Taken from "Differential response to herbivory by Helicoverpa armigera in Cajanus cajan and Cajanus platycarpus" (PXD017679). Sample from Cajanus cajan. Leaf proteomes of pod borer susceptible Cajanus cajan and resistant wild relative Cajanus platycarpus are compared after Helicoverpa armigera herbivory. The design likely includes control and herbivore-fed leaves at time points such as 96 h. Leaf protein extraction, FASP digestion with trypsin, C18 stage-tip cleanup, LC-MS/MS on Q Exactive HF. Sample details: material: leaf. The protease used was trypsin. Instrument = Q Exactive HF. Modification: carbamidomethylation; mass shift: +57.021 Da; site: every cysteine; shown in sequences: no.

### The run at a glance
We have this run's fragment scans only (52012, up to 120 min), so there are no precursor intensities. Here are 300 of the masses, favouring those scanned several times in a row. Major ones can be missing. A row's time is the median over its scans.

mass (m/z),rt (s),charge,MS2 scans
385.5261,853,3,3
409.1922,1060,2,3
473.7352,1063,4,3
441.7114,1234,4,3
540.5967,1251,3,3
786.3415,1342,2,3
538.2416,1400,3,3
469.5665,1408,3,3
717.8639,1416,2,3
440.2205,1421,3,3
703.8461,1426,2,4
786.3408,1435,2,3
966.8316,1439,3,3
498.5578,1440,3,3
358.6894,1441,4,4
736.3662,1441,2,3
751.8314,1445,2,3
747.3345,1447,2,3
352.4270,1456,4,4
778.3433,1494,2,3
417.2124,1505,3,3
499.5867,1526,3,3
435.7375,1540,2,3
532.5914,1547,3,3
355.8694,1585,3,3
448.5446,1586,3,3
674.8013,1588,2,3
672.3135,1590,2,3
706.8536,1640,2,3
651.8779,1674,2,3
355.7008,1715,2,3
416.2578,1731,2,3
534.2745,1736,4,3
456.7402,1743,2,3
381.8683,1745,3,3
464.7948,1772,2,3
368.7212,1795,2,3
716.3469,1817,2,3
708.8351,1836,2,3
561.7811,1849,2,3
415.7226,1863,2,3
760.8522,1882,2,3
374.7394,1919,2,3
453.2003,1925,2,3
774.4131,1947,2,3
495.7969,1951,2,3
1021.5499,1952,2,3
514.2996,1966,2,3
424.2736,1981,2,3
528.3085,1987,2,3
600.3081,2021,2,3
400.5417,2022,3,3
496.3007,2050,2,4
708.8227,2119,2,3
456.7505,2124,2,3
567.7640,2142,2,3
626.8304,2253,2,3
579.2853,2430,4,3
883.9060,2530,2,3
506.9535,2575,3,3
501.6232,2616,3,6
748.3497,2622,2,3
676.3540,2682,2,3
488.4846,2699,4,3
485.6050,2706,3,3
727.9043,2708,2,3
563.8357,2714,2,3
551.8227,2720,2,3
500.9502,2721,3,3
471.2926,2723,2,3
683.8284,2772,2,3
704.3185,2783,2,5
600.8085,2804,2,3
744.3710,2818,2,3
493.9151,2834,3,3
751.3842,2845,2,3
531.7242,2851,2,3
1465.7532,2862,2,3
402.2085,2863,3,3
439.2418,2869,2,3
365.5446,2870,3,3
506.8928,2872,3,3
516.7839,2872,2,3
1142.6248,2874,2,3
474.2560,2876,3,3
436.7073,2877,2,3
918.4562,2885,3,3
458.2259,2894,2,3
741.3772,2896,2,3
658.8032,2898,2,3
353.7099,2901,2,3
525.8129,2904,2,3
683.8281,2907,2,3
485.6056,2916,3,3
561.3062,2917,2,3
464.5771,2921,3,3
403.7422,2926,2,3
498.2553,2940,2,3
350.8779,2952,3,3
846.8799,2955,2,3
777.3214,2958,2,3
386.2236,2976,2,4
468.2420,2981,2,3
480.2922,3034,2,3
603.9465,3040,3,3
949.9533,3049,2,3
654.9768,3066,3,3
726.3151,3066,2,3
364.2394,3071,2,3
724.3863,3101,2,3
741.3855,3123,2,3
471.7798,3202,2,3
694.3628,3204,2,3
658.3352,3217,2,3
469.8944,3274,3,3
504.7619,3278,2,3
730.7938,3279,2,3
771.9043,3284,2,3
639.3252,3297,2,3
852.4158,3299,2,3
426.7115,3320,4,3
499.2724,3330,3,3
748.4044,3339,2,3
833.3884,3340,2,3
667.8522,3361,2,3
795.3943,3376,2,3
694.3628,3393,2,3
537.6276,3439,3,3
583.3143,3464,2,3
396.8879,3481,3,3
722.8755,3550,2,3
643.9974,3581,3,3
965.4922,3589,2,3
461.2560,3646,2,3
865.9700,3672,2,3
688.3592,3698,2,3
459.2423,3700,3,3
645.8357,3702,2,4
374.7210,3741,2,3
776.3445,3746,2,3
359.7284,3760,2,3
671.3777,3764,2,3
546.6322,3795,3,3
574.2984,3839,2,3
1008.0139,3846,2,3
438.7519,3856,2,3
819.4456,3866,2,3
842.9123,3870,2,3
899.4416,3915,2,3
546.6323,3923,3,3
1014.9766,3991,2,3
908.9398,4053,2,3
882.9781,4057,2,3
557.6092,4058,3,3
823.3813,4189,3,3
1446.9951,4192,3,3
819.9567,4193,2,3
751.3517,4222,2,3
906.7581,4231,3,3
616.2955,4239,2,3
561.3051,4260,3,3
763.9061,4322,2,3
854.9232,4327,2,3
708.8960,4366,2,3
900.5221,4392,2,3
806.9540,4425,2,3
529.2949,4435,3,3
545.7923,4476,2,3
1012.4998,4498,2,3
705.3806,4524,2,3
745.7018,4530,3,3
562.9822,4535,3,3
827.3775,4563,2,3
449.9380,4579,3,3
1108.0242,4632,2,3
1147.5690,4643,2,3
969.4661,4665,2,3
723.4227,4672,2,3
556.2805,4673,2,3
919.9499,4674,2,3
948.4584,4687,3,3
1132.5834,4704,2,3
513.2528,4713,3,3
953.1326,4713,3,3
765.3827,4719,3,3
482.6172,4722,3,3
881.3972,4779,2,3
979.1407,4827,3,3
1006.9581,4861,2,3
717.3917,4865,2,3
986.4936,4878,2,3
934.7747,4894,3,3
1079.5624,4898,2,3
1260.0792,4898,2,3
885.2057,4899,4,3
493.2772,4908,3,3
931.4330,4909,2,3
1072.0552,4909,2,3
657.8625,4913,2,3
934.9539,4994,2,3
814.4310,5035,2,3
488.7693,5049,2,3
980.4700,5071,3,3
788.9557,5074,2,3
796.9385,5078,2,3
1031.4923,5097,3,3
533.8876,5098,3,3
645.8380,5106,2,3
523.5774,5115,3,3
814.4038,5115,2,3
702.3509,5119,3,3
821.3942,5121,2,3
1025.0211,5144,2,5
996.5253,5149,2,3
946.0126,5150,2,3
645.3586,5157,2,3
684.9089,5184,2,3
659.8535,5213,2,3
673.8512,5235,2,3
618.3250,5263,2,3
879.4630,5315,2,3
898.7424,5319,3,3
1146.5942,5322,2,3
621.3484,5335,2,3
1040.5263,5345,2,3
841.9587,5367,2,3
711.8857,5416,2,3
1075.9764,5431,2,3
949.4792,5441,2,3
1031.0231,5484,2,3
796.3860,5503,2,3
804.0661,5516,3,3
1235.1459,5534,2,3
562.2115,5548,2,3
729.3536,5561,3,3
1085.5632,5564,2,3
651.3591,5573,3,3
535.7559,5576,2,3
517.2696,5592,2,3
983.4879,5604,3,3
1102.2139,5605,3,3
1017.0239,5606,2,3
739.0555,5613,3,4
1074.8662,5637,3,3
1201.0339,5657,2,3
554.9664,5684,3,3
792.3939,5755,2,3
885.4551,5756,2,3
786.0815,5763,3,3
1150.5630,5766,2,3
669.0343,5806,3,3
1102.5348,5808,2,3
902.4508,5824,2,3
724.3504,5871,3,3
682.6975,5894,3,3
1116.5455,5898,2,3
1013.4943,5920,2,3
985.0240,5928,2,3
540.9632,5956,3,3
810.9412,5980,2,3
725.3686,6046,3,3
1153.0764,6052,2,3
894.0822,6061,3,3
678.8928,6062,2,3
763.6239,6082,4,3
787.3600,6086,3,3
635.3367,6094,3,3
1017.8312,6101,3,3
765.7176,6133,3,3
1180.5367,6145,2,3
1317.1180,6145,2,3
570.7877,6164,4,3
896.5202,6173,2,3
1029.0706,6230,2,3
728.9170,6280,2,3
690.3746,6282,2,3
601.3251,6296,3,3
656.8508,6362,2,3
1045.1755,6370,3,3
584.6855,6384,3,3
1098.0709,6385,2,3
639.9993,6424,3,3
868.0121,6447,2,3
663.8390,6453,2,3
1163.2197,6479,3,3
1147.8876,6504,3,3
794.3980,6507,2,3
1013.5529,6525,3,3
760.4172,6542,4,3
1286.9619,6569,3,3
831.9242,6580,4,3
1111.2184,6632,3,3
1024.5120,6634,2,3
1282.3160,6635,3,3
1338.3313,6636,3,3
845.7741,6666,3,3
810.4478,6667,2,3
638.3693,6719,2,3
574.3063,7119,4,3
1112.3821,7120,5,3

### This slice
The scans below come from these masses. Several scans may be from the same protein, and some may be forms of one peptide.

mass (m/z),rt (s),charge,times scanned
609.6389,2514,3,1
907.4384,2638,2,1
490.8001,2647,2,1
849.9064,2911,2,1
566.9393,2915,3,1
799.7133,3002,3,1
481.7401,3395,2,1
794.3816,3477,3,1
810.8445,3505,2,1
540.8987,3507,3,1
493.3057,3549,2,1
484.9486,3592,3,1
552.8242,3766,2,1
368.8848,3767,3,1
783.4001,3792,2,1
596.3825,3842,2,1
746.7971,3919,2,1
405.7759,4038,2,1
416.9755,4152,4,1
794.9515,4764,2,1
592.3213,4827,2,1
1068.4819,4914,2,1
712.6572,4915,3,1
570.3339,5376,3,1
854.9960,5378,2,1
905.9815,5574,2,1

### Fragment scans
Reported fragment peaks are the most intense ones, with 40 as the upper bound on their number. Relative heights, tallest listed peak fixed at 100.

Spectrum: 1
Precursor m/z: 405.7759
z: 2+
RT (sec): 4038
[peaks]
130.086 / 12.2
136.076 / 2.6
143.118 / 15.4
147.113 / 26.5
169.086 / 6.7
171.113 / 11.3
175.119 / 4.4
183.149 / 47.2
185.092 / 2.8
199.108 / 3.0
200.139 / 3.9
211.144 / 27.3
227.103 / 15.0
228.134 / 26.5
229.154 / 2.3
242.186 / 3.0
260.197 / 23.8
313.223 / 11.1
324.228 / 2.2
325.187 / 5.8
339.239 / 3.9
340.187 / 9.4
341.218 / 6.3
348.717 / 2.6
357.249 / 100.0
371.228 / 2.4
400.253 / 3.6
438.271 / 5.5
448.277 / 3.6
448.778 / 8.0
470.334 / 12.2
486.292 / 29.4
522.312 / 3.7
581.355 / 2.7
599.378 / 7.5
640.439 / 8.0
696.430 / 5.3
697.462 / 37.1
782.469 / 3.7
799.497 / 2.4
Explained peaks:
* 147.113 = y(1)
* 260.197 = y(2)
* 357.249 = y(3)
* 470.334 = y(4)
* 640.439 = y(6)
* 697.462 = y(7)
* 171.113 = b(2)
* 228.134 = b(3)
* 341.218 = b(4)
* 130.086 = y(1)-NH3
* 242.186 = y(2)-H2O
* 339.239 = y(3)-H2O
* 143.118 = a(2)
* 200.139 = a(3)
* 313.223 = a(4)
* 183.149 = IP-CO internal
* 211.144 = IP internal
* 324.228 = IIP internal
Leading candidate: IGGIIPIK [0.99]
Source protein: Plastid lipid-associated protein/fibrillin conserved domain-containing protein (KK1_017730, A0A151T831)

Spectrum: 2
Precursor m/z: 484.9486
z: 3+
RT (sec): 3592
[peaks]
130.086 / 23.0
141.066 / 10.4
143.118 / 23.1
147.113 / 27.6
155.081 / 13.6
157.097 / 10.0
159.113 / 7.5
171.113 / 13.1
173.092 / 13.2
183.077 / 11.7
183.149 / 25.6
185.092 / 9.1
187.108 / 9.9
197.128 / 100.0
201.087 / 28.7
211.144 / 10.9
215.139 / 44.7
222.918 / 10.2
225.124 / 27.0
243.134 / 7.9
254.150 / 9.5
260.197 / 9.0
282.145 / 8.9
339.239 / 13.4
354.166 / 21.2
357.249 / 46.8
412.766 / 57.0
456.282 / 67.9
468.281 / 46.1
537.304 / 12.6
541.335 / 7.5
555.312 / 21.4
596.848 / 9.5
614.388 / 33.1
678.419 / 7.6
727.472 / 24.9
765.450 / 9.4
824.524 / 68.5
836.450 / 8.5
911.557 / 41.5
Explained peaks:
* 147.113 = y(1)
* 260.197 = y(2)
* 357.249 = y(3)
* 614.388 = y(5)
* 727.472 = y(6)
* 824.524 = y(7)
* 412.766 = y(7)^2
* 911.557 = y(8)
* 456.282 = y(8)^2
* 541.335 = y(10)^2
* 243.134 = b(2)
* 130.086 = y(1)-NH3
* 339.239 = y(3)-H2O
* 468.281 = y(4)-H2O
* 596.848 = y(11)-H2O^2
* 225.124 = b(2)-H2O
* 354.166 = b(3)-H2O
* 215.139 = a(2)
* 143.118 = AV-CO internal
* 157.097 = SP-CO internal
* 159.113 = VS-CO internal
* 171.113 = AV internal
* 173.092 = EA-CO internal
* 183.077 = EA-H2O internal
* 183.149 = PI-CO internal
* 185.092 = SP internal
* 187.108 = VS internal
* 201.087 = EA internal
* 211.144 = PI internal
* 678.419 = PIKEPL internal
Leading candidate: ELEAVSPIKEPLK [0.99]
Source protein: Plastid lipid-associated protein/fibrillin conserved domain-containing protein (KK1_017730, A0A151T831)

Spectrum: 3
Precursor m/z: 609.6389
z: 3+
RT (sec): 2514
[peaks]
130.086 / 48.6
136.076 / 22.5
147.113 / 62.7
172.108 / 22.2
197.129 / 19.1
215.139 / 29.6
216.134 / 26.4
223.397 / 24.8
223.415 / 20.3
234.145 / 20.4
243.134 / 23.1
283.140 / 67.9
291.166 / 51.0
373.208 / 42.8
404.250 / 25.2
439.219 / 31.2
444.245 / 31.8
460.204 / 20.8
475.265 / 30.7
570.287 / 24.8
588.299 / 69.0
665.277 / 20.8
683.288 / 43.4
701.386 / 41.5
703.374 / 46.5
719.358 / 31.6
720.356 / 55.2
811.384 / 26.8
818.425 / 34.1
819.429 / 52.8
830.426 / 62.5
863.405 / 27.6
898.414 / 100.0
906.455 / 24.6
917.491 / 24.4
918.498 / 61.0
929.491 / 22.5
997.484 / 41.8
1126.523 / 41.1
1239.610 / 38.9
Explained peaks:
* 147.113 = y(1)
* 439.219 = y(3)
* 683.288 = y(5)
* 811.384 = y(6)
* 898.414 = y(7)
* 997.484 = y(8)
* 1126.523 = y(9)
* 1239.610 = y(10)
* 588.299 = b(6)
* 701.386 = b(7)
* 830.426 = b(8)
* 929.491 = b(9)
* 130.086 = y(1)-NH3
* 665.277 = y(5)-H2O
* 570.287 = b(6)-H2O
* 215.139 = LE-CO internal
* 216.134 = SK internal
* 243.134 = LE internal
* 444.245 = EVSK internal
* 460.204 = SKED internal
* 136.076 = imm(Y)
Leading candidate: KGSDTVLEVSKEDYEK [0.99]
Source protein: Early nodulin-like protein 2 (KK1_014273, A0A151SVM2)

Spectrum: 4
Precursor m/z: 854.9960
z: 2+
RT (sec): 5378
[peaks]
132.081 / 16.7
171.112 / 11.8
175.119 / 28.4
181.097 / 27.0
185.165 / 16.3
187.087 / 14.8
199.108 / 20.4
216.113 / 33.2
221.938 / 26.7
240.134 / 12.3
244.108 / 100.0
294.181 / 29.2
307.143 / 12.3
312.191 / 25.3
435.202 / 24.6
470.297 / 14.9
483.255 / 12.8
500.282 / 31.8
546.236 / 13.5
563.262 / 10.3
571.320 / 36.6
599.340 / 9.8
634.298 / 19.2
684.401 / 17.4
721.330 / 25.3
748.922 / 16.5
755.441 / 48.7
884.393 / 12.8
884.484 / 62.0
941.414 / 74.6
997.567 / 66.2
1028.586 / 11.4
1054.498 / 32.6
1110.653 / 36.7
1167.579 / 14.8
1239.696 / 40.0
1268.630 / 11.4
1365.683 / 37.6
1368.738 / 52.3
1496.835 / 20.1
Explained peaks:
* 175.119 = y(1)
* 500.282 = y(4)
* 571.320 = y(5)
* 684.401 = y(6)
* 755.441 = y(7)
* 884.484 = y(8)
* 997.567 = y(9)
* 1110.653 = y(10)
* 1239.696 = y(11)
* 1368.738 = y(12)
* 1496.835 = y(13)
* 748.922 = y(13)^2
* 470.297 = b(4)
* 599.340 = b(5)
* 483.255 = y(4)-NH3
* 185.165 = a(2)
Leading candidate: VIKEELLEAIAPLDR [0.99]
Source protein: Plastid lipid-associated protein/fibrillin conserved domain-containing protein (KK1_017730, A0A151T831)

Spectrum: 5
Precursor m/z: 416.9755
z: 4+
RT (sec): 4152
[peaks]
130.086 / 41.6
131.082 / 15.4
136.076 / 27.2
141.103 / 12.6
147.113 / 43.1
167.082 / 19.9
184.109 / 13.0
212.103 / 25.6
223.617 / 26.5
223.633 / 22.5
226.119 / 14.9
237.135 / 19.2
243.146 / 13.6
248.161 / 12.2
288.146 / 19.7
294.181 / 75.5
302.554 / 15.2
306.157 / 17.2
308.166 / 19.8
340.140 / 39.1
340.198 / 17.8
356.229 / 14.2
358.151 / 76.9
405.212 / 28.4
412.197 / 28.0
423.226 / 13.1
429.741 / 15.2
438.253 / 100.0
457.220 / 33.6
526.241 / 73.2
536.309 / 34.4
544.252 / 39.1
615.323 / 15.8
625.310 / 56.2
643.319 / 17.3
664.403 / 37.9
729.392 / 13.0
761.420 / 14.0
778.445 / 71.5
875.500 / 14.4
Explained peaks:
* 147.113 = y(1)
* 294.181 = y(2)
* 423.226 = y(3)
* 536.309 = y(4)
* 664.403 = y(5)
* 778.445 = y(6)
* 875.500 = y(7)
* 438.253 = y(7)^2
* 358.151 = b(3)
* 457.220 = b(4)
* 544.252 = b(5)
* 643.319 = b(6)
* 130.086 = y(1)-NH3
* 405.212 = y(3)-H2O
* 761.420 = y(6)-NH3
* 429.741 = y(7)-NH3^2
* 340.140 = b(3)-H2O
* 526.241 = b(5)-H2O
* 625.310 = b(6)-H2O
* 615.323 = a(6)
* 184.109 = PN-CO internal
* 212.103 = PN internal
* 237.135 = HV internal
* 243.146 = NK internal
* 340.198 = PNK internal
* 356.229 = NKL internal
* 729.392 = PNKLEF internal
* 136.076 = imm(Y)
Leading candidate: GYHVSVFPNKLEFK [0.99]
Source protein: Subtilisin-like protease (KK1_002088, A0A151SM62)

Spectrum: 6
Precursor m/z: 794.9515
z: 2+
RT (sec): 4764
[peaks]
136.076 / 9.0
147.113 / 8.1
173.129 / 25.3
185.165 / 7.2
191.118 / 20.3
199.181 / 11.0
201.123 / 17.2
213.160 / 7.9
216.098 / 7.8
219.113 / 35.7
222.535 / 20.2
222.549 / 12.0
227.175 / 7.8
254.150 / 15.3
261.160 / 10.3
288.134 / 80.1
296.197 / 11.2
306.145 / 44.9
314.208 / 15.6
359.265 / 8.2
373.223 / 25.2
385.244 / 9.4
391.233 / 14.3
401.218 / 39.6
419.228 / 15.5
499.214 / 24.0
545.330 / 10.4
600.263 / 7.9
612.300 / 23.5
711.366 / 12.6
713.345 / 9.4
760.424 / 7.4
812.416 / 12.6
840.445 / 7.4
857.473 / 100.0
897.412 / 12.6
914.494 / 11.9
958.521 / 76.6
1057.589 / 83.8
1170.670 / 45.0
Explained peaks:
* 147.113 = y(1)
* 359.265 = y(3)
* 545.330 = y(5)
* 760.424 = y(7)
* 857.473 = y(8)
* 958.521 = y(9)
* 1057.589 = y(10)
* 1170.670 = y(11)
* 219.113 = b(2)
* 306.145 = b(3)
* 419.228 = b(4)
* 840.445 = y(8)-NH3
* 288.134 = b(3)-H2O
* 401.218 = b(4)-H2O
* 191.118 = a(2)
* 391.233 = a(4)
* 173.129 = SI-CO internal
* 185.165 = IV-CO internal
* 199.181 = II-CO internal
* 201.123 = SI internal
* 213.160 = IV internal
* 216.098 = TN internal
* 227.175 = II internal
* 296.197 = SII-H2O internal
* 314.208 = SII internal
* 385.244 = ASII internal
* 499.214 = PTNGE internal
* 612.300 = PTNGEI internal
Leading candidate: FASIIVTPTNGEIVK [0.99]
Source protein: Subtilisin-like protease (KK1_002088, A0A151SM62)

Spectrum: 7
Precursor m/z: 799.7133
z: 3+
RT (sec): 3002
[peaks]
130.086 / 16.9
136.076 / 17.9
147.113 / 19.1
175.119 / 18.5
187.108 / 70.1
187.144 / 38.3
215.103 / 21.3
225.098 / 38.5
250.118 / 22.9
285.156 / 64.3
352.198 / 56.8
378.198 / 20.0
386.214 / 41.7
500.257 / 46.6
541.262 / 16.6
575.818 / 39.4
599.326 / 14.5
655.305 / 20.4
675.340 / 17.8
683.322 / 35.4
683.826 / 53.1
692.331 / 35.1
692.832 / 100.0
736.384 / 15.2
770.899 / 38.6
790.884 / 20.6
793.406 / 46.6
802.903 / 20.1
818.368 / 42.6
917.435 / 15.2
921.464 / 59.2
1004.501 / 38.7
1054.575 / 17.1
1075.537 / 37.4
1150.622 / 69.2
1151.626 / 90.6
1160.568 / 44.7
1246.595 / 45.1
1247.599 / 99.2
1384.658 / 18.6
Explained peaks:
* 175.119 = y(1)
* 386.214 = y(3)
* 500.257 = y(4)
* 599.326 = y(5)
* 736.384 = y(6)
* 793.406 = y(7)
* 921.464 = y(9)
* 675.340 = y(13)^2
* 802.903 = y(16)^2
* 215.103 = b(2)
* 1004.501 = y(10)-CH4SO
* 1075.537 = y(11)-CH4SO
* 770.899 = y(16)-CH4SO^2
* 187.108 = a(2)
* 136.076 = imm(Y)
Leading candidate: DVGDDYKPASPLAM[Oxidation]GAGHVNPNR [0.90]
Source protein: Subtilisin-like protease (KK1_002088, A0A151SM62)
Looks chimeric with: TLHSELVYNYSGSK, 2+, precursor 799.40. Ions: y(1) 147.113, b(3) 352.198, y(4) 378.198, y(5) 541.262, y(6) 655.305, y(7) 818.368, y(8) 917.435, y(11) 1246.595

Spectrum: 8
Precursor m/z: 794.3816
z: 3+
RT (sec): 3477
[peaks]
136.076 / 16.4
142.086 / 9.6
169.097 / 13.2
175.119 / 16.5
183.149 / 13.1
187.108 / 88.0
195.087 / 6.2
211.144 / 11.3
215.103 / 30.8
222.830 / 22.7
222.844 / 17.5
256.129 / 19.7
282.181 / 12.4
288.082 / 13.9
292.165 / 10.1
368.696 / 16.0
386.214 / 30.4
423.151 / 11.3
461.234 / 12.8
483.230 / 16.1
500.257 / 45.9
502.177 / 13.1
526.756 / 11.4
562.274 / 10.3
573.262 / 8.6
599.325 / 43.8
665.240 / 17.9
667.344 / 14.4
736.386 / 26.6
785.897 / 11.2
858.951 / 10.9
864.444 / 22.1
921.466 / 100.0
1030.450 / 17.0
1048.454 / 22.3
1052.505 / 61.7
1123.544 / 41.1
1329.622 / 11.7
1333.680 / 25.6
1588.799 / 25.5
Compared with scan 7, the neutral mass is about 16.00 Da lighter. The peaks in common include scan 7's b(2), y(1), y(3), y(4), y(5), y(6) and y(9). Moved by the same mass, divided by the ion's charge: scan 7's y(13)^2 to 667.344.
Explained peaks:
* 175.119 = y(1)
* 386.214 = y(3)
* 500.257 = y(4)
* 599.325 = y(5)
* 736.386 = y(6)
* 368.696 = y(6)^2
* 864.444 = y(8)
* 921.466 = y(9)
* 461.234 = y(9)^2
* 1052.505 = y(10)
* 526.756 = y(10)^2
* 1123.544 = y(11)
* 562.274 = y(11)^2
* 1333.680 = y(13)
* 667.344 = y(13)^2
* 1588.799 = y(16)
* 858.951 = y(17)^2
* 215.103 = b(2)
* 502.177 = b(5)
* 665.240 = b(6)
* 1048.454 = b(10)
* 573.262 = b(11)^2
* 1329.622 = b(13)
* 483.230 = y(4)-NH3
* 785.897 = y(16)-H2O^2
* 1030.450 = b(10)-H2O
* 187.108 = a(2)
* 169.097 = PA internal
* 183.149 = PL-CO internal
* 195.087 = GH internal
* 211.144 = PL internal
* 256.129 = PAS internal
* 282.181 = PLA internal
* 288.082 = GDD internal
* 292.165 = YK internal
* 136.076 = imm(Y)
Leading candidate: DVGDDYKPASPLAMGAGHVNPNR [0.99]
Source protein: Subtilisin-like protease (KK1_002088, A0A151SM62)

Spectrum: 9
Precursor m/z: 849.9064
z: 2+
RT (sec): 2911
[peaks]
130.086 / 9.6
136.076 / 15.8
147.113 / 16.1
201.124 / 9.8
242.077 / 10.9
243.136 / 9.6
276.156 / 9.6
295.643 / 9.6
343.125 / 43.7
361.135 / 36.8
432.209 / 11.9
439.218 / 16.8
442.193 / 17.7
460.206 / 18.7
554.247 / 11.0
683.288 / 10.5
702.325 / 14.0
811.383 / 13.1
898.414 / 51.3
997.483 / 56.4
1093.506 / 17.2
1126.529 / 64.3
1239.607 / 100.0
Relative to scan 3, this peptide measures about 128.10 Da lighter. Shared peaks include that scan's y(1), y(3), y(5), y(6), y(7), y(8), y(9) and y(10). Shifted by that mass: that scan's b(6) to 460.206 (b(5) here), b(8) to 702.325 (b(7) here).
Explained peaks:
* 147.113 = y(1)
* 276.156 = y(2)
* 439.218 = y(3)
* 554.247 = y(4)
* 683.288 = y(5)
* 811.383 = y(6)
* 898.414 = y(7)
* 997.483 = y(8)
* 1126.529 = y(9)
* 1239.607 = y(10)
* 361.135 = b(4)
* 460.206 = b(5)
* 702.325 = b(7)
* 130.086 = y(1)-NH3
* 242.077 = b(3)-H2O
* 343.125 = b(4)-H2O
* 442.193 = b(5)-H2O
* 432.209 = a(5)
* 201.124 = TV internal
* 243.136 = LE internal
* 136.076 = imm(Y)
Leading candidate: GSDTVLEVSKEDYEK [0.99]
Source protein: Early nodulin-like protein 2 (KK1_014273, A0A151SVM2)

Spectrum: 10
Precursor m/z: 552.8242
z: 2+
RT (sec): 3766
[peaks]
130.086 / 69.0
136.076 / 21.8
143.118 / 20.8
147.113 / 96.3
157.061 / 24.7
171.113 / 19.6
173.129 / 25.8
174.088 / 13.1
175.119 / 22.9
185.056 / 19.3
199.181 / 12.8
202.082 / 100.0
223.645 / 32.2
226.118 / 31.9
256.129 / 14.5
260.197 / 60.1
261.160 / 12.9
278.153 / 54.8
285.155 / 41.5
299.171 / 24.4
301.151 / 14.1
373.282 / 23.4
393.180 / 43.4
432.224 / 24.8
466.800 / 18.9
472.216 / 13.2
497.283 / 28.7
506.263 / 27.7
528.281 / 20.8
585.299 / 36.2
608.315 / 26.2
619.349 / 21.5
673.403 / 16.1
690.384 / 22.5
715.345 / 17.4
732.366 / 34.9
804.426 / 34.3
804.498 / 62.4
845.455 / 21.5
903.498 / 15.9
Explained peaks:
* 147.113 = y(1)
* 260.197 = y(2)
* 373.282 = y(3)
* 804.498 = y(7)
* 466.800 = y(8)^2
* 301.151 = b(3)
* 472.216 = b(5)
* 585.299 = b(6)
* 732.366 = b(7)
* 845.455 = b(8)
* 130.086 = y(1)-NH3
* 715.345 = b(7)-NH3
* 285.155 = GNL internal
* 432.224 = GNLF internal
Leading candidate: GDKGNLFILK [0.99]
Source protein: Plastid lipid-associated protein/fibrillin conserved domain-containing protein (KK1_017730, A0A151T831)

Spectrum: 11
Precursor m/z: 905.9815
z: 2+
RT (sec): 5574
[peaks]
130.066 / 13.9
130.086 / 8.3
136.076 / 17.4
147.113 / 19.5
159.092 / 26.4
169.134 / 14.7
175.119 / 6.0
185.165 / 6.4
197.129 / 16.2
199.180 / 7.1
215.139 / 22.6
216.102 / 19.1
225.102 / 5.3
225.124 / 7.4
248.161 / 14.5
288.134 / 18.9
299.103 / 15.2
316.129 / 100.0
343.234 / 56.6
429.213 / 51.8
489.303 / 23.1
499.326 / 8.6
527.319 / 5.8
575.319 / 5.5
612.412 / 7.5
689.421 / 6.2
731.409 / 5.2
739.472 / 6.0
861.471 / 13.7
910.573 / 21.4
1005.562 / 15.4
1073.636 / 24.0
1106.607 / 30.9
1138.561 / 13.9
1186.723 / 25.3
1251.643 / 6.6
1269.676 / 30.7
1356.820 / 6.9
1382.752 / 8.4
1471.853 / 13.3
Explained peaks:
* 147.113 = y(1)
* 248.161 = y(2)
* 489.303 = y(4)
* 689.421 = y(6)
* 1005.562 = y(9)
* 1106.607 = y(10)
* 1269.676 = y(11)
* 1382.752 = y(12)
* 316.129 = b(2)
* 429.213 = b(3)
* 130.086 = y(1)-NH3
* 288.134 = a(2)
* 136.076 = imm(Y)
* 159.092 = imm(W)
Leading candidate: WELIYTTSQSILQTK [0.99]
Source protein: Plastid lipid-associated protein/fibrillin conserved domain-containing protein (KK1_017730, A0A151T831)

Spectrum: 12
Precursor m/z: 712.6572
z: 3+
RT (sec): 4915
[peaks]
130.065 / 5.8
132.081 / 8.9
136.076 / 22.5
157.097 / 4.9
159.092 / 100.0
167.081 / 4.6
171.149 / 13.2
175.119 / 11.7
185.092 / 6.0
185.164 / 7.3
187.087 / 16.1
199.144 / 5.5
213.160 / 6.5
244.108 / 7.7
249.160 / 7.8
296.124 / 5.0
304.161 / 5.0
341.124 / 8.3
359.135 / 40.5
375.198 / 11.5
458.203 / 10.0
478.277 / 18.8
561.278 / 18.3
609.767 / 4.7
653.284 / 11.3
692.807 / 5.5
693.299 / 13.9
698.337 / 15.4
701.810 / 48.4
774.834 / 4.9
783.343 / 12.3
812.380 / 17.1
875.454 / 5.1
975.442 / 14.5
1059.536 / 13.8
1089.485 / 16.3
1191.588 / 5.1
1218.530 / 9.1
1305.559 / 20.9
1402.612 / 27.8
Explained peaks:
* 175.119 = y(1)
* 304.161 = y(2)
* 375.198 = y(3)
* 561.278 = y(4)
* 698.337 = y(5)
* 812.380 = y(6)
* 975.442 = y(7)
* 1089.485 = y(8)
* 1218.530 = y(9)
* 609.767 = y(9)^2
* 1305.559 = y(10)
* 653.284 = y(10)^2
* 1402.612 = y(11)
* 701.810 = y(11)^2
* 783.343 = y(12)^2
* 359.135 = b(3)
* 458.203 = b(4)
* 692.807 = y(11)-H2O^2
* 693.299 = y(11)-NH3^2
* 774.834 = y(12)-NH3^2
* 341.124 = b(3)-H2O
* 157.097 = PS-CO internal
* 167.081 = PS-H2O internal
* 185.092 = PS internal
* 185.164 = VL-CO internal
* 213.160 = VL internal
* 244.108 = GW internal
* 136.076 = imm(Y)
* 159.092 = imm(W)
Leading candidate: DGWVLYPSENYNHWAER [0.99]
Source protein: Early nodulin-like protein 2 (KK1_014273, A0A151SVM2)

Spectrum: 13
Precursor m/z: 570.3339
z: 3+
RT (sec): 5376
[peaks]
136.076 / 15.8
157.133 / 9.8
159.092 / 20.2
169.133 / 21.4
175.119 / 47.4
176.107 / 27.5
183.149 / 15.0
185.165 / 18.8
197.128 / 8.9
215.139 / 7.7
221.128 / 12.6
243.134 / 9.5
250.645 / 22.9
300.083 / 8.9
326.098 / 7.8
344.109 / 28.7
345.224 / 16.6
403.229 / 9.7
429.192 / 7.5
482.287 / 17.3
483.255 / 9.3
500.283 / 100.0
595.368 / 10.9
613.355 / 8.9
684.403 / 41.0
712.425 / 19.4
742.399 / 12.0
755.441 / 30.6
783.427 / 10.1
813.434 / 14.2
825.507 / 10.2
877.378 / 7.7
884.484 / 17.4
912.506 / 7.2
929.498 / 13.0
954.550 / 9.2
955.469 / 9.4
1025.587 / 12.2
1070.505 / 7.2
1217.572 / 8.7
Same neutral mass as scan 4, at another charge and at about the same time. Recurring here: that scan's y(1), y(4), y(6), y(7) and y(8).
Explained peaks:
* 175.119 = y(1)
* 403.229 = y(3)
* 500.283 = y(4)
* 250.645 = y(4)^2
* 684.403 = y(6)
* 755.441 = y(7)
* 884.484 = y(8)
* 712.425 = b(6)
* 825.507 = b(7)
* 954.550 = b(8)
* 1025.587 = b(9)
* 483.255 = y(4)-NH3
* 185.165 = a(2)
* 215.139 = EL-CO internal
* 243.134 = EL internal
Leading candidate: VIKEELLEAIAPLDR [0.99]
Source protein: Plastid lipid-associated protein/fibrillin conserved domain-containing protein (KK1_017730, A0A151T831)
Looks chimeric with: FTPVAGYHWFDGDGMIHGLR, 4+, precursor 569.77. Ions: y(3) 345.224, y(5) 595.368, y(7) 783.427, y(10) 1070.505, y(11) 1217.572

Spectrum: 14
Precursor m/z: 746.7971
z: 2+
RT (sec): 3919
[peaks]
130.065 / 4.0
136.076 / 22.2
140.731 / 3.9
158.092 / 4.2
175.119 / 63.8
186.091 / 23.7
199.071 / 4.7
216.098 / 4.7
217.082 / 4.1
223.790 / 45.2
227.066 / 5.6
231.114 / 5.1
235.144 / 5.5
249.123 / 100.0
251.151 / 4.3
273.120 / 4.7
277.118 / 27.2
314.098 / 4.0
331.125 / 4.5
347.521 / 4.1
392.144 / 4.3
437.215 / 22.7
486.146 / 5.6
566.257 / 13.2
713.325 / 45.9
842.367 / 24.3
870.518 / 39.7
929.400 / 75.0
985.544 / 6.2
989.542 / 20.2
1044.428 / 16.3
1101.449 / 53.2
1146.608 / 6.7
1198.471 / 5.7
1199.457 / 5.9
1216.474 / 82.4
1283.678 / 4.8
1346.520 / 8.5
Explained peaks:
* 175.119 = y(1)
* 437.215 = y(3)
* 566.257 = y(4)
* 713.325 = y(5)
* 842.367 = y(6)
* 929.400 = y(7)
* 1044.428 = y(8)
* 1101.449 = y(9)
* 1216.474 = y(10)
* 277.118 = b(2)
* 392.144 = b(3)
* 158.092 = y(1)-NH3
* 273.120 = y(2)-NH3
* 1198.471 = y(10)-H2O
* 1199.457 = y(10)-NH3
* 249.123 = a(2)
* 199.071 = SE-H2O internal
* 217.082 = SE internal
Leading candidate: FEDGDSEFEFDR [0.99]
Source protein: Early nodulin-like protein 2 (KK1_014273, A0A151SVM2)

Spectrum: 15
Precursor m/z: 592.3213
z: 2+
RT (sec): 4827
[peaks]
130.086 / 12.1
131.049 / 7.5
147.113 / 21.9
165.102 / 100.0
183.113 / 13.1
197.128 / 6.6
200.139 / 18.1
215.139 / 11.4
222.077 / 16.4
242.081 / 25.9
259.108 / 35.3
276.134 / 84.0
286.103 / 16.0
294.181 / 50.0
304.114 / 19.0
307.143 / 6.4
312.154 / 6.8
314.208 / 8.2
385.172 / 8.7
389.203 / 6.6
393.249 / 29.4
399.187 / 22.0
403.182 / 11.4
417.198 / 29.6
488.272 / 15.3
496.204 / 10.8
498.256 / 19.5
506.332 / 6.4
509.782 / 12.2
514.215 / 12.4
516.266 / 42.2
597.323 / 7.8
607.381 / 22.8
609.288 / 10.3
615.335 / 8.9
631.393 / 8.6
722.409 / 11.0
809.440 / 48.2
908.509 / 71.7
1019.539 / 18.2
Explained peaks:
* 147.113 = y(1)
* 294.181 = y(2)
* 393.249 = y(3)
* 506.332 = y(4)
* 607.381 = y(5)
* 722.409 = y(6)
* 809.440 = y(7)
* 908.509 = y(8)
* 276.134 = b(2)
* 130.086 = y(1)-NH3
* 509.782 = y(9)-H2O^2
* 259.108 = b(2)-NH3
* 197.128 = TL-H2O internal
* 215.139 = TL internal
* 286.103 = SDT-H2O internal
* 304.114 = SDT internal
* 314.208 = TLV internal
* 403.182 = VSDT internal
* 417.198 = SDTL internal
Leading candidate: FQVSDTLVFK [0.99]
Source protein: Early nodulin-like protein 2 (KK1_014273, A0A151SVM2)

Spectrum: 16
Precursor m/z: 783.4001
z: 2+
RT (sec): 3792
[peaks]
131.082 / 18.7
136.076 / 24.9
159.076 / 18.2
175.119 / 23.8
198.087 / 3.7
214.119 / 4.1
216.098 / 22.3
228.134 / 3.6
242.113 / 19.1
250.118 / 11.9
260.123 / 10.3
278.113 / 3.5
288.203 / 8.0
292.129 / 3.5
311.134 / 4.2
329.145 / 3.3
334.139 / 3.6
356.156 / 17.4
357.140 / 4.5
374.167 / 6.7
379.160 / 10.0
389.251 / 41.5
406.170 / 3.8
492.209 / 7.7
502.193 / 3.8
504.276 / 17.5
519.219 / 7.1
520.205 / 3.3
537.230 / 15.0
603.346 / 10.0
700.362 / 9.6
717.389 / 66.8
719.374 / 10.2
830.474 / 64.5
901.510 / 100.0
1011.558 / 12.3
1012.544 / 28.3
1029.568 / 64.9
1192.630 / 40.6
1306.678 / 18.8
Explained peaks:
* 175.119 = y(1)
* 288.203 = y(2)
* 389.251 = y(3)
* 504.276 = y(4)
* 603.346 = y(5)
* 717.389 = y(6)
* 830.474 = y(7)
* 901.510 = y(8)
* 1029.568 = y(9)
* 1192.630 = y(10)
* 1306.678 = y(11)
* 159.076 = b(2)
* 260.123 = b(3)
* 374.167 = b(4)
* 537.230 = b(5)
* 700.362 = y(6)-NH3
* 1011.558 = y(9)-H2O
* 1012.544 = y(9)-NH3
* 242.113 = b(3)-H2O
* 356.156 = b(4)-H2O
* 357.140 = b(4)-NH3
* 519.219 = b(5)-H2O
* 520.205 = b(5)-NH3
* 131.082 = a(2)
* 198.087 = TN-H2O internal
* 214.119 = NV internal
* 216.098 = TN internal
* 228.134 = IN internal
* 250.118 = NY-CO internal
* 278.113 = NY internal
* 292.129 = YQ internal
* 329.145 = NVD internal
* 379.160 = TNY internal
* 406.170 = NYQ internal
* 136.076 = imm(Y)
Leading candidate: SATNYQAINVDTLR [0.99]
Source protein: Plastid lipid-associated protein/fibrillin conserved domain-containing protein (KK1_017730, A0A151T831)

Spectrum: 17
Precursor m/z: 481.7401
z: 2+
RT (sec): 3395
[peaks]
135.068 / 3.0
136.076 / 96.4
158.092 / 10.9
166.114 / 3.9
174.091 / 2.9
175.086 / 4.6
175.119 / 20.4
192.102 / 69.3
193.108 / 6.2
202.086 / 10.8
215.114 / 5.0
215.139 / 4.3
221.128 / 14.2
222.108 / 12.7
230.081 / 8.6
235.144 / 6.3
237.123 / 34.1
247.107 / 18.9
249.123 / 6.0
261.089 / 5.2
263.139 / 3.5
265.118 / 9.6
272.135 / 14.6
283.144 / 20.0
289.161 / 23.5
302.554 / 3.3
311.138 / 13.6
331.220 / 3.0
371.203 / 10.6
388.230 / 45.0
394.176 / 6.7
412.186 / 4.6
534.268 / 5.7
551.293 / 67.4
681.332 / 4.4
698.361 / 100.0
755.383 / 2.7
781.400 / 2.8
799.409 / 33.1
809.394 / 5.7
Explained peaks:
* 175.119 = y(1)
* 289.161 = y(3)
* 388.230 = y(4)
* 551.293 = y(5)
* 698.361 = y(6)
* 799.409 = y(7)
* 265.118 = b(2)
* 412.186 = b(3)
* 158.092 = y(1)-NH3
* 215.114 = y(2)-NH3
* 272.135 = y(3)-NH3
* 371.203 = y(4)-NH3
* 534.268 = y(5)-NH3
* 681.332 = y(6)-NH3
* 781.400 = y(7)-H2O
* 247.107 = b(2)-H2O
* 394.176 = b(3)-H2O
* 237.123 = a(2)
* 221.128 = TF-CO internal
* 235.144 = YV-CO internal
* 249.123 = TF internal
* 263.139 = YV internal
* 283.144 = FY-CO internal
* 311.138 = FY internal
* 136.076 = imm(Y)
Leading candidate: YTFYVGGR [0.99]
Source protein: Early nodulin-like protein 2 (KK1_014273, A0A151SVM2)

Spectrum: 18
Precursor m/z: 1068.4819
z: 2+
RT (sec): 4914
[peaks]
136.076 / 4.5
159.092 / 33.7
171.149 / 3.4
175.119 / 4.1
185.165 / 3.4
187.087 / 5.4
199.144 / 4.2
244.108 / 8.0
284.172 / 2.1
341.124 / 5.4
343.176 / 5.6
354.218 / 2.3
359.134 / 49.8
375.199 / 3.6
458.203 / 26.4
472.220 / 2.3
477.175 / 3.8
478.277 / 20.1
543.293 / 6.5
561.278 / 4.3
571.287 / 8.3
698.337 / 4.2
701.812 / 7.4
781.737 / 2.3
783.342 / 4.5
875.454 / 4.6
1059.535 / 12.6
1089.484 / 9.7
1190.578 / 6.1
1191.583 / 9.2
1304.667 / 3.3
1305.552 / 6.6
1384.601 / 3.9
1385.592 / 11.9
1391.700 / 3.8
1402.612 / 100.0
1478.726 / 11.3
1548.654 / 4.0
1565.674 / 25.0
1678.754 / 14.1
Same neutral mass as scan 12, in a different charge state and at about the same time. Recurring here: that scan's y(3), y(4), y(5), y(8), y(10), y(11), y(11)^2 and y(12)^2.
Explained peaks:
* 175.119 = y(1)
* 375.199 = y(3)
* 561.278 = y(4)
* 698.337 = y(5)
* 1089.484 = y(8)
* 1305.552 = y(10)
* 1402.612 = y(11)
* 701.812 = y(11)^2
* 1565.674 = y(12)
* 783.342 = y(12)^2
* 1678.754 = y(13)
* 359.134 = b(3)
* 458.203 = b(4)
* 571.287 = b(5)
* 1384.601 = y(11)-H2O
* 1385.592 = y(11)-NH3
* 1548.654 = y(12)-NH3
* 341.124 = b(3)-H2O
* 543.293 = a(5)
* 244.108 = GW internal
* 343.176 = GWV internal
* 136.076 = imm(Y)
* 159.092 = imm(W)
Leading candidate: DGWVLYPSENYNHWAER [0.99]
Source protein: Early nodulin-like protein 2 (KK1_014273, A0A151SVM2)

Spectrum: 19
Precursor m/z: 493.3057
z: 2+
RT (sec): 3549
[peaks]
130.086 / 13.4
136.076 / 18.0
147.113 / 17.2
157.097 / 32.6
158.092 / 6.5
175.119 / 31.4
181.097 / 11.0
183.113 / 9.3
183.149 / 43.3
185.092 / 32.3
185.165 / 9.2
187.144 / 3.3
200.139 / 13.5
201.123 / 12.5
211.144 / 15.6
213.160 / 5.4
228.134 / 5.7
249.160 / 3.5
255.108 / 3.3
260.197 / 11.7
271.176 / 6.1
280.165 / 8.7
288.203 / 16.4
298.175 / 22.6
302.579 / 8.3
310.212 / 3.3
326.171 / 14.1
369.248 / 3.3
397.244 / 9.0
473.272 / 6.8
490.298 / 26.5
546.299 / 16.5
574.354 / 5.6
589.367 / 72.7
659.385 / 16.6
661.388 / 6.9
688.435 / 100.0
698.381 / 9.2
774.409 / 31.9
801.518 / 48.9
Explained peaks:
* 175.119 = y(1)
* 288.203 = y(2)
* 490.298 = y(4)
* 589.367 = y(5)
* 688.435 = y(6)
* 801.518 = y(7)
* 185.092 = b(2)
* 298.175 = b(3)
* 397.244 = b(4)
* 158.092 = y(1)-NH3
* 271.176 = y(2)-NH3
* 473.272 = y(4)-NH3
* 280.165 = b(3)-H2O
* 157.097 = a(2)
* 369.248 = a(4)
* 183.113 = VT-H2O internal
* 183.149 = PI-CO internal
* 185.165 = IV-CO internal
* 201.123 = VT internal
* 211.144 = PI internal
* 213.160 = IV internal
* 310.212 = PIV internal
Leading candidate: SPIVVTTIR [0.99]
Source protein: Subtilisin-like protease (KK1_002088, A0A151SM62)

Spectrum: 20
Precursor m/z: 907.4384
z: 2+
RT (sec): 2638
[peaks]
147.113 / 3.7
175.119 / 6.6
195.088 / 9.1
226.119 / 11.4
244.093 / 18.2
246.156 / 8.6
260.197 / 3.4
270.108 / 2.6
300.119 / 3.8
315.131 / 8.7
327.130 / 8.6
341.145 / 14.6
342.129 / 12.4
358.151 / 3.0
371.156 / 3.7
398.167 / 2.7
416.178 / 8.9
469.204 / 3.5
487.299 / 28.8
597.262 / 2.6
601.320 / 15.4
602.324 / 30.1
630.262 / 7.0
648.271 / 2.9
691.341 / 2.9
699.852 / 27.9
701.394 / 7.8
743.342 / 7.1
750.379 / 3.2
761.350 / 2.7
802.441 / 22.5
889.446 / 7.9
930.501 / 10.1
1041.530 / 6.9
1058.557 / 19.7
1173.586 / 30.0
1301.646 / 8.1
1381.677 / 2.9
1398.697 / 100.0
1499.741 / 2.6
Explained peaks:
* 175.119 = y(1)
* 246.156 = y(2)
* 487.299 = y(4)
* 602.324 = y(5)
* 701.394 = y(6)
* 802.441 = y(7)
* 930.501 = y(8)
* 1058.557 = y(9)
* 1173.586 = y(10)
* 1301.646 = y(11)
* 1398.697 = y(12)
* 699.852 = y(12)^2
* 1499.741 = y(13)
* 750.379 = y(13)^2
* 244.093 = b(3)
* 315.131 = b(4)
* 416.178 = b(5)
* 1041.530 = y(9)-NH3
* 1381.677 = y(12)-NH3
* 691.341 = y(12)-NH3^2
* 398.167 = b(5)-H2O
* 226.119 = PQ internal
* 341.145 = PQD internal
* 469.204 = PQDQ internal
* 597.262 = PQDQQ internal
Leading candidate: GADATPQDQQTVDQIAR [0.99]
Source protein: Plastid lipid-associated protein/fibrillin conserved domain-containing protein (KK1_017730, A0A151T831)

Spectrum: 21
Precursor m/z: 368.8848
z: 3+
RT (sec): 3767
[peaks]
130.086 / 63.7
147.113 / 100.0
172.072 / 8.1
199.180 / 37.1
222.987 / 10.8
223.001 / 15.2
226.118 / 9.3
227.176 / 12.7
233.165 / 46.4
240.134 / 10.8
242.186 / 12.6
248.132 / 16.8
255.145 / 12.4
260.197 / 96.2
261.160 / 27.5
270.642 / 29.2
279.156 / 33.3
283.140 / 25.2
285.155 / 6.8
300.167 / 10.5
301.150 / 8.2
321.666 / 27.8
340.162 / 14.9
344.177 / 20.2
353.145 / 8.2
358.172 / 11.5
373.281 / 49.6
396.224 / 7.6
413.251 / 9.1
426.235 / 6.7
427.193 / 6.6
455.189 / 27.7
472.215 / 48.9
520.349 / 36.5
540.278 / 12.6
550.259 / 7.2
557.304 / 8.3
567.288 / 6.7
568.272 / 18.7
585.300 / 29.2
The same neutral mass as scan 10, in a different charge state and at about the same time. Recurring here: that scan's b(3), b(5), b(6), y(1), y(2) and y(3).
Explained peaks:
* 147.113 = y(1)
* 260.197 = y(2)
* 373.281 = y(3)
* 520.349 = y(4)
* 301.150 = b(3)
* 358.172 = b(4)
* 472.215 = b(5)
* 585.300 = b(6)
* 130.086 = y(1)-NH3
* 242.186 = y(2)-H2O
* 283.140 = b(3)-H2O
* 340.162 = b(4)-H2O
* 455.189 = b(5)-NH3
* 567.288 = b(6)-H2O
* 568.272 = b(6)-NH3
* 557.304 = a(6)
* 172.072 = GN internal
* 199.180 = IL-CO internal
* 227.176 = IL internal
* 233.165 = LF-CO internal
* 261.160 = LF internal
* 285.155 = GNL internal
* 300.167 = KGN internal
* 413.251 = KGNL internal
Leading candidate: GDKGNLFILK [0.99]
Source protein: Plastid lipid-associated protein/fibrillin conserved domain-containing protein (KK1_017730, A0A151T831)

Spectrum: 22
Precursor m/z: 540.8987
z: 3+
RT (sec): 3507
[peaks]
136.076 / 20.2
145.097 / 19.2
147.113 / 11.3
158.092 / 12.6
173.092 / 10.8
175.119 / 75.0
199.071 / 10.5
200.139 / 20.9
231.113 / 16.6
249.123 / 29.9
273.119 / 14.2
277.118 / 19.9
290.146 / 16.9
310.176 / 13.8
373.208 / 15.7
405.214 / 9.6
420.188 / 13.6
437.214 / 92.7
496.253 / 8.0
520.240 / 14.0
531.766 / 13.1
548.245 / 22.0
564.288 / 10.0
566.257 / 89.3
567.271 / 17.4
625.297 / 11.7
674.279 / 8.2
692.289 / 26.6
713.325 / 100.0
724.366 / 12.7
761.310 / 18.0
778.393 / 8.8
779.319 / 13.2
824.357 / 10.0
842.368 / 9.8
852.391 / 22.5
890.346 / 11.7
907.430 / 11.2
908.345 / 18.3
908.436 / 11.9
Relative to scan 14, the neutral mass is about 128.09 Da heavier. Recurring here: scan 14's y(1), y(3), y(4), y(5) and y(6). Moved by the same mass: scan 14's b(2) to 405.214 (b(3) here), b(3) to 520.240 (b(4) here).
Explained peaks:
* 175.119 = y(1)
* 290.146 = y(2)
* 437.214 = y(3)
* 566.257 = y(4)
* 713.325 = y(5)
* 842.368 = y(6)
* 405.214 = b(3)
* 520.240 = b(4)
* 692.289 = b(6)
* 779.319 = b(7)
* 158.092 = y(1)-NH3
* 273.119 = y(2)-NH3
* 420.188 = y(3)-NH3
* 548.245 = y(4)-H2O
* 824.357 = y(6)-H2O
* 674.279 = b(6)-H2O
* 761.310 = b(7)-H2O
* 890.346 = b(8)-H2O
* 249.123 = FE-CO internal
* 277.118 = FE internal
Leading candidate: KFEDGDSEFEFDR [0.99]
Source protein: Early nodulin-like protein 2 (KK1_014273, A0A151SVM2)

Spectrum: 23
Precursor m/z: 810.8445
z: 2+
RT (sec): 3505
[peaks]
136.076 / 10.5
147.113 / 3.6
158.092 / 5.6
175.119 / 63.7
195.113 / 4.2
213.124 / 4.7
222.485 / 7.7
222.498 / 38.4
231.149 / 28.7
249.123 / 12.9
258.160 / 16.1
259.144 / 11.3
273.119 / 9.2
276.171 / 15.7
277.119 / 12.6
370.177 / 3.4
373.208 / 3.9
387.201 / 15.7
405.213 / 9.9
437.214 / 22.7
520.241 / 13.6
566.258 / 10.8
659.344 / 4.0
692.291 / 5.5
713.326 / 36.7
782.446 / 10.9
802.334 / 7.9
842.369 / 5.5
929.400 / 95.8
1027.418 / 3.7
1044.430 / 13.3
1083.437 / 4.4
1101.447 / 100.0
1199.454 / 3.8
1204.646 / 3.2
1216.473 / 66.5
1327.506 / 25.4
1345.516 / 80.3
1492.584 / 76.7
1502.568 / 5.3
The same neutral mass as scan 22, at another charge and at about the same time. Shared peaks include that scan's b(3), b(4), b(6), y(1), y(3), y(4), y(5) and y(6).
Explained peaks:
* 175.119 = y(1)
* 437.214 = y(3)
* 566.258 = y(4)
* 713.326 = y(5)
* 842.369 = y(6)
* 929.400 = y(7)
* 1044.430 = y(8)
* 1101.447 = y(9)
* 1216.473 = y(10)
* 1345.516 = y(11)
* 1492.584 = y(12)
* 276.171 = b(2)
* 405.213 = b(3)
* 520.241 = b(4)
* 692.291 = b(6)
* 158.092 = y(1)-NH3
* 273.119 = y(2)-NH3
* 1083.437 = y(9)-H2O
* 1199.454 = y(10)-NH3
* 1327.506 = y(11)-H2O
* 258.160 = b(2)-H2O
* 259.144 = b(2)-NH3
* 387.201 = b(3)-H2O
* 802.334 = parent-NH3^2
* 249.123 = FE-CO internal
* 277.119 = FE internal
Leading candidate: KFEDGDSEFEFDR [0.99]
Source protein: Early nodulin-like protein 2 (KK1_014273, A0A151SVM2)

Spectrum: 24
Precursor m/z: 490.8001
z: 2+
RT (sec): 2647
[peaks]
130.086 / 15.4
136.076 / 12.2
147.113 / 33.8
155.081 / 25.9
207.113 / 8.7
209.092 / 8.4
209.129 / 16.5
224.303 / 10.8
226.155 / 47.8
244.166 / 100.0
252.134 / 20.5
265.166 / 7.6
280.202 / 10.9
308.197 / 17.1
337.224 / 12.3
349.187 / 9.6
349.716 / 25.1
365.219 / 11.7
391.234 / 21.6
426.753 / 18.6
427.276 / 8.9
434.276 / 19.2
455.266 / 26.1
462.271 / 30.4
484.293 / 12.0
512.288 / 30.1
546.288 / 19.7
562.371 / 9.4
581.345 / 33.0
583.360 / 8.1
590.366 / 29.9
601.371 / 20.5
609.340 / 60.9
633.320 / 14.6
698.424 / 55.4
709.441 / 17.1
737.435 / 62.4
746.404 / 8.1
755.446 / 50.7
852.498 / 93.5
Explained peaks:
* 147.113 = y(1)
* 244.166 = y(2)
* 391.234 = y(3)
* 601.371 = y(5)
* 698.424 = y(6)
* 349.716 = y(6)^2
* 755.446 = y(7)
* 852.498 = y(8)
* 426.753 = y(8)^2
* 226.155 = b(2)
* 590.366 = b(6)
* 737.435 = b(7)
* 130.086 = y(1)-NH3
* 209.129 = b(2)-NH3
* 265.166 = b(3)-H2O
* 562.371 = a(6)
* 709.441 = a(7)
* 155.081 = PG internal
* 252.134 = PGP internal
* 308.197 = PPI internal
* 349.187 = PGPP internal
* 365.219 = GPPI internal
* 455.266 = PPIF internal
* 462.271 = PGPPI internal
* 609.340 = PGPPIF internal
Leading candidate: KPGPPIFPK [0.99]
Source protein: soluble epoxide hydrolase (KK1_010432, A0A151TVX9)

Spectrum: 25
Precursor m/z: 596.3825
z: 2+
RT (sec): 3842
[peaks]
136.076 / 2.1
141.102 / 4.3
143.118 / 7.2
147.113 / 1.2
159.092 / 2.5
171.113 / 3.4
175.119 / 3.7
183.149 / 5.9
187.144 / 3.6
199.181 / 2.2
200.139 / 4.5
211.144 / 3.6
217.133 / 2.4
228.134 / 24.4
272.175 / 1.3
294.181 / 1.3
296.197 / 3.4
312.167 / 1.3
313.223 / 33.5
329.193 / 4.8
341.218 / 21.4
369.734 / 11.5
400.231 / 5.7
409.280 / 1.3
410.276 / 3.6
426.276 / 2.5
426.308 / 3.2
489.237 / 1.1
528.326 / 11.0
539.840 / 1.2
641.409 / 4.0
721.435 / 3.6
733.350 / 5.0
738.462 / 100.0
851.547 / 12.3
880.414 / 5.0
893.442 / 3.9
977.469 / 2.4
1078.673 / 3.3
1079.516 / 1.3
Relative to scan 1, this peptide measures about 381.21 Da heavier. Recurring here: that scan's b(2), b(3) and b(4). Moved by the same mass: that scan's y(1) to 528.326 (y(5) here), y(2) to 641.409 (y(6) here), y(3) to 738.462 (y(7) here), y(4) to 851.547 (y(8) here), y(7) to 1078.673 (y(11) here).
Explained peaks:
* 175.119 = y(1)
* 329.193 = y(3)
* 400.231 = y(4)
* 528.326 = y(5)
* 641.409 = y(6)
* 738.462 = y(7)
* 369.734 = y(7)^2
* 851.547 = y(8)
* 426.276 = y(8)^2
* 1078.673 = y(11)
* 539.840 = y(11)^2
* 171.113 = b(2)
* 228.134 = b(3)
* 341.218 = b(4)
* 312.167 = y(3)-NH3
* 721.435 = y(7)-NH3
* 143.118 = a(2)
* 200.139 = a(3)
* 313.223 = a(4)
* 183.149 = IP-CO internal
* 211.144 = IP internal
* 410.276 = PIKA internal
Leading candidate: IGGIIPIKAPGR [0.99]
Source protein: Plastid lipid-associated protein/fibrillin conserved domain-containing protein (KK1_017730, A0A151T831)

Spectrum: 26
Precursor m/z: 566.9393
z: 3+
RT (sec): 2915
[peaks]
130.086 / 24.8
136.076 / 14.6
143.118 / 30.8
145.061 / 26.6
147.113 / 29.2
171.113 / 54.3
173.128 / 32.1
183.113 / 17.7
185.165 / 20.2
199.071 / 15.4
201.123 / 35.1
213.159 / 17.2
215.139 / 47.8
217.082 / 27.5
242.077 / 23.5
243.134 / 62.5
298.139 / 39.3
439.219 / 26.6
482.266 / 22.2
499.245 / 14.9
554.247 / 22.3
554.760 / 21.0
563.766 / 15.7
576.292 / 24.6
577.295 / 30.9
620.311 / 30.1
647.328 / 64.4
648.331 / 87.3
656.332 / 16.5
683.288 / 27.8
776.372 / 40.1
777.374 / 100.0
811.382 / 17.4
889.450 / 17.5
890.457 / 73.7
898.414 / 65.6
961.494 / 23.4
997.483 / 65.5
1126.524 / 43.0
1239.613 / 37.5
Same neutral mass as scan 9, at another charge and at about the same time. The peaks in common include scan 9's y(3), y(4), y(5), y(6), y(7), y(8), y(9) and y(10).
Explained peaks:
* 147.113 = y(1)
* 439.219 = y(3)
* 554.247 = y(4)
* 683.288 = y(5)
* 811.382 = y(6)
* 898.414 = y(7)
* 997.483 = y(8)
* 499.245 = y(8)^2
* 1126.524 = y(9)
* 563.766 = y(9)^2
* 1239.613 = y(10)
* 620.311 = y(10)^2
* 145.061 = b(2)
* 130.086 = y(1)-NH3
* 554.760 = y(9)-H2O^2
* 242.077 = b(3)-H2O
* 136.076 = imm(Y)
Leading candidate: GSDTVLEVSKEDYEK [0.99]
Source protein: Early nodulin-like protein 2 (KK1_014273, A0A151SVM2)

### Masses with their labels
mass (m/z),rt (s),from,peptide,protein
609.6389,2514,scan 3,KGSDTVLEVSKEDYEK,Early nodulin-like protein 2 (A0A151SVM2)
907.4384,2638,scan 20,GADATPQDQQTVDQIAR,Plastid lipid-associated protein/fibrillin conserved domain-containing protein (A0A151T831)
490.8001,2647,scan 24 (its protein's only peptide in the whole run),KPGPPIFPK,soluble epoxide hydrolase (A0A151TVX9) (rests on one peptide)
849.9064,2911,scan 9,GSDTVLEVSKEDYEK,Early nodulin-like protein 2 (A0A151SVM2)
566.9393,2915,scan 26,GSDTVLEVSKEDYEK,Early nodulin-like protein 2 (A0A151SVM2)
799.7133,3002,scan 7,DVGDDYKPASPLAM[Oxidation]GAGHVNPNR,Subtilisin-like protease (A0A151SM62)
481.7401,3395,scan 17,YTFYVGGR,Early nodulin-like protein 2 (A0A151SVM2)
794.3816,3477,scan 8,DVGDDYKPASPLAMGAGHVNPNR,Subtilisin-like protease (A0A151SM62)
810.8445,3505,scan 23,KFEDGDSEFEFDR,Early nodulin-like protein 2 (A0A151SVM2)
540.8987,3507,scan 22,KFEDGDSEFEFDR,Early nodulin-like protein 2 (A0A151SVM2)
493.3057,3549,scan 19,SPIVVTTIR,Subtilisin-like protease (A0A151SM62)
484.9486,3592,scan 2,ELEAVSPIKEPLK,Plastid lipid-associated protein/fibrillin conserved domain-containing protein (A0A151T831)
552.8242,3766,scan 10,GDKGNLFILK,Plastid lipid-associated protein/fibrillin conserved domain-containing protein (A0A151T831)
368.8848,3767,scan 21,GDKGNLFILK,Plastid lipid-associated protein/fibrillin conserved domain-containing protein (A0A151T831)
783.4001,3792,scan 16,SATNYQAINVDTLR,Plastid lipid-associated protein/fibrillin conserved domain-containing protein (A0A151T831)
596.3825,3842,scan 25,IGGIIPIKAPGR,Plastid lipid-associated protein/fibrillin conserved domain-containing protein (A0A151T831)
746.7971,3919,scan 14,FEDGDSEFEFDR,Early nodulin-like protein 2 (A0A151SVM2)
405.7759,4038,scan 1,IGGIIPIK,Plastid lipid-associated protein/fibrillin conserved domain-containing protein (A0A151T831)
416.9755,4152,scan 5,GYHVSVFPNKLEFK,Subtilisin-like protease (A0A151SM62)
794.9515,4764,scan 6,FASIIVTPTNGEIVK,Subtilisin-like protease (A0A151SM62)
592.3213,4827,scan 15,FQVSDTLVFK,Early nodulin-like protein 2 (A0A151SVM2)
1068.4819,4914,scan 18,DGWVLYPSENYNHWAER,Early nodulin-like protein 2 (A0A151SVM2)
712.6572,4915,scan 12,DGWVLYPSENYNHWAER,Early nodulin-like protein 2 (A0A151SVM2)
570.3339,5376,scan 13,VIKEELLEAIAPLDR,Plastid lipid-associated protein/fibrillin conserved domain-containing protein (A0A151T831)
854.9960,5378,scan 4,VIKEELLEAIAPLDR,Plastid lipid-associated protein/fibrillin conserved domain-containing protein (A0A151T831)
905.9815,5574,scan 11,WELIYTTSQSILQTK,Plastid lipid-associated protein/fibrillin conserved domain-containing protein (A0A151T831)

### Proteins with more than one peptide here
- Scans 1, 2, 4, 10, 11, 13, 16, 20, 21 and 25: 8 peptides of Plastid lipid-associated protein/fibrillin conserved domain-containing protein (KK1_017730, A0A151T831). These scans cover residues 66-110, 118-132, 139-152, 186-197 and 216-225 of its 235 residues.
- Scans 3, 9, 12, 14, 15, 17, 18, 22, 23 and 26: 7 peptides of Early nodulin-like protein 2 (KK1_014273, A0A151SVM2). These scans cover residues 28-52, 55-64, 67-82 and 91-103 of its 561 residues.
- Scans 5, 6, 7, 8 and 19: 4 peptides of Subtilisin-like protease (KK1_002088, A0A151SM62). These scans cover residues 349-363, 494-516, 606-619 and 658-666 of its 669 residues.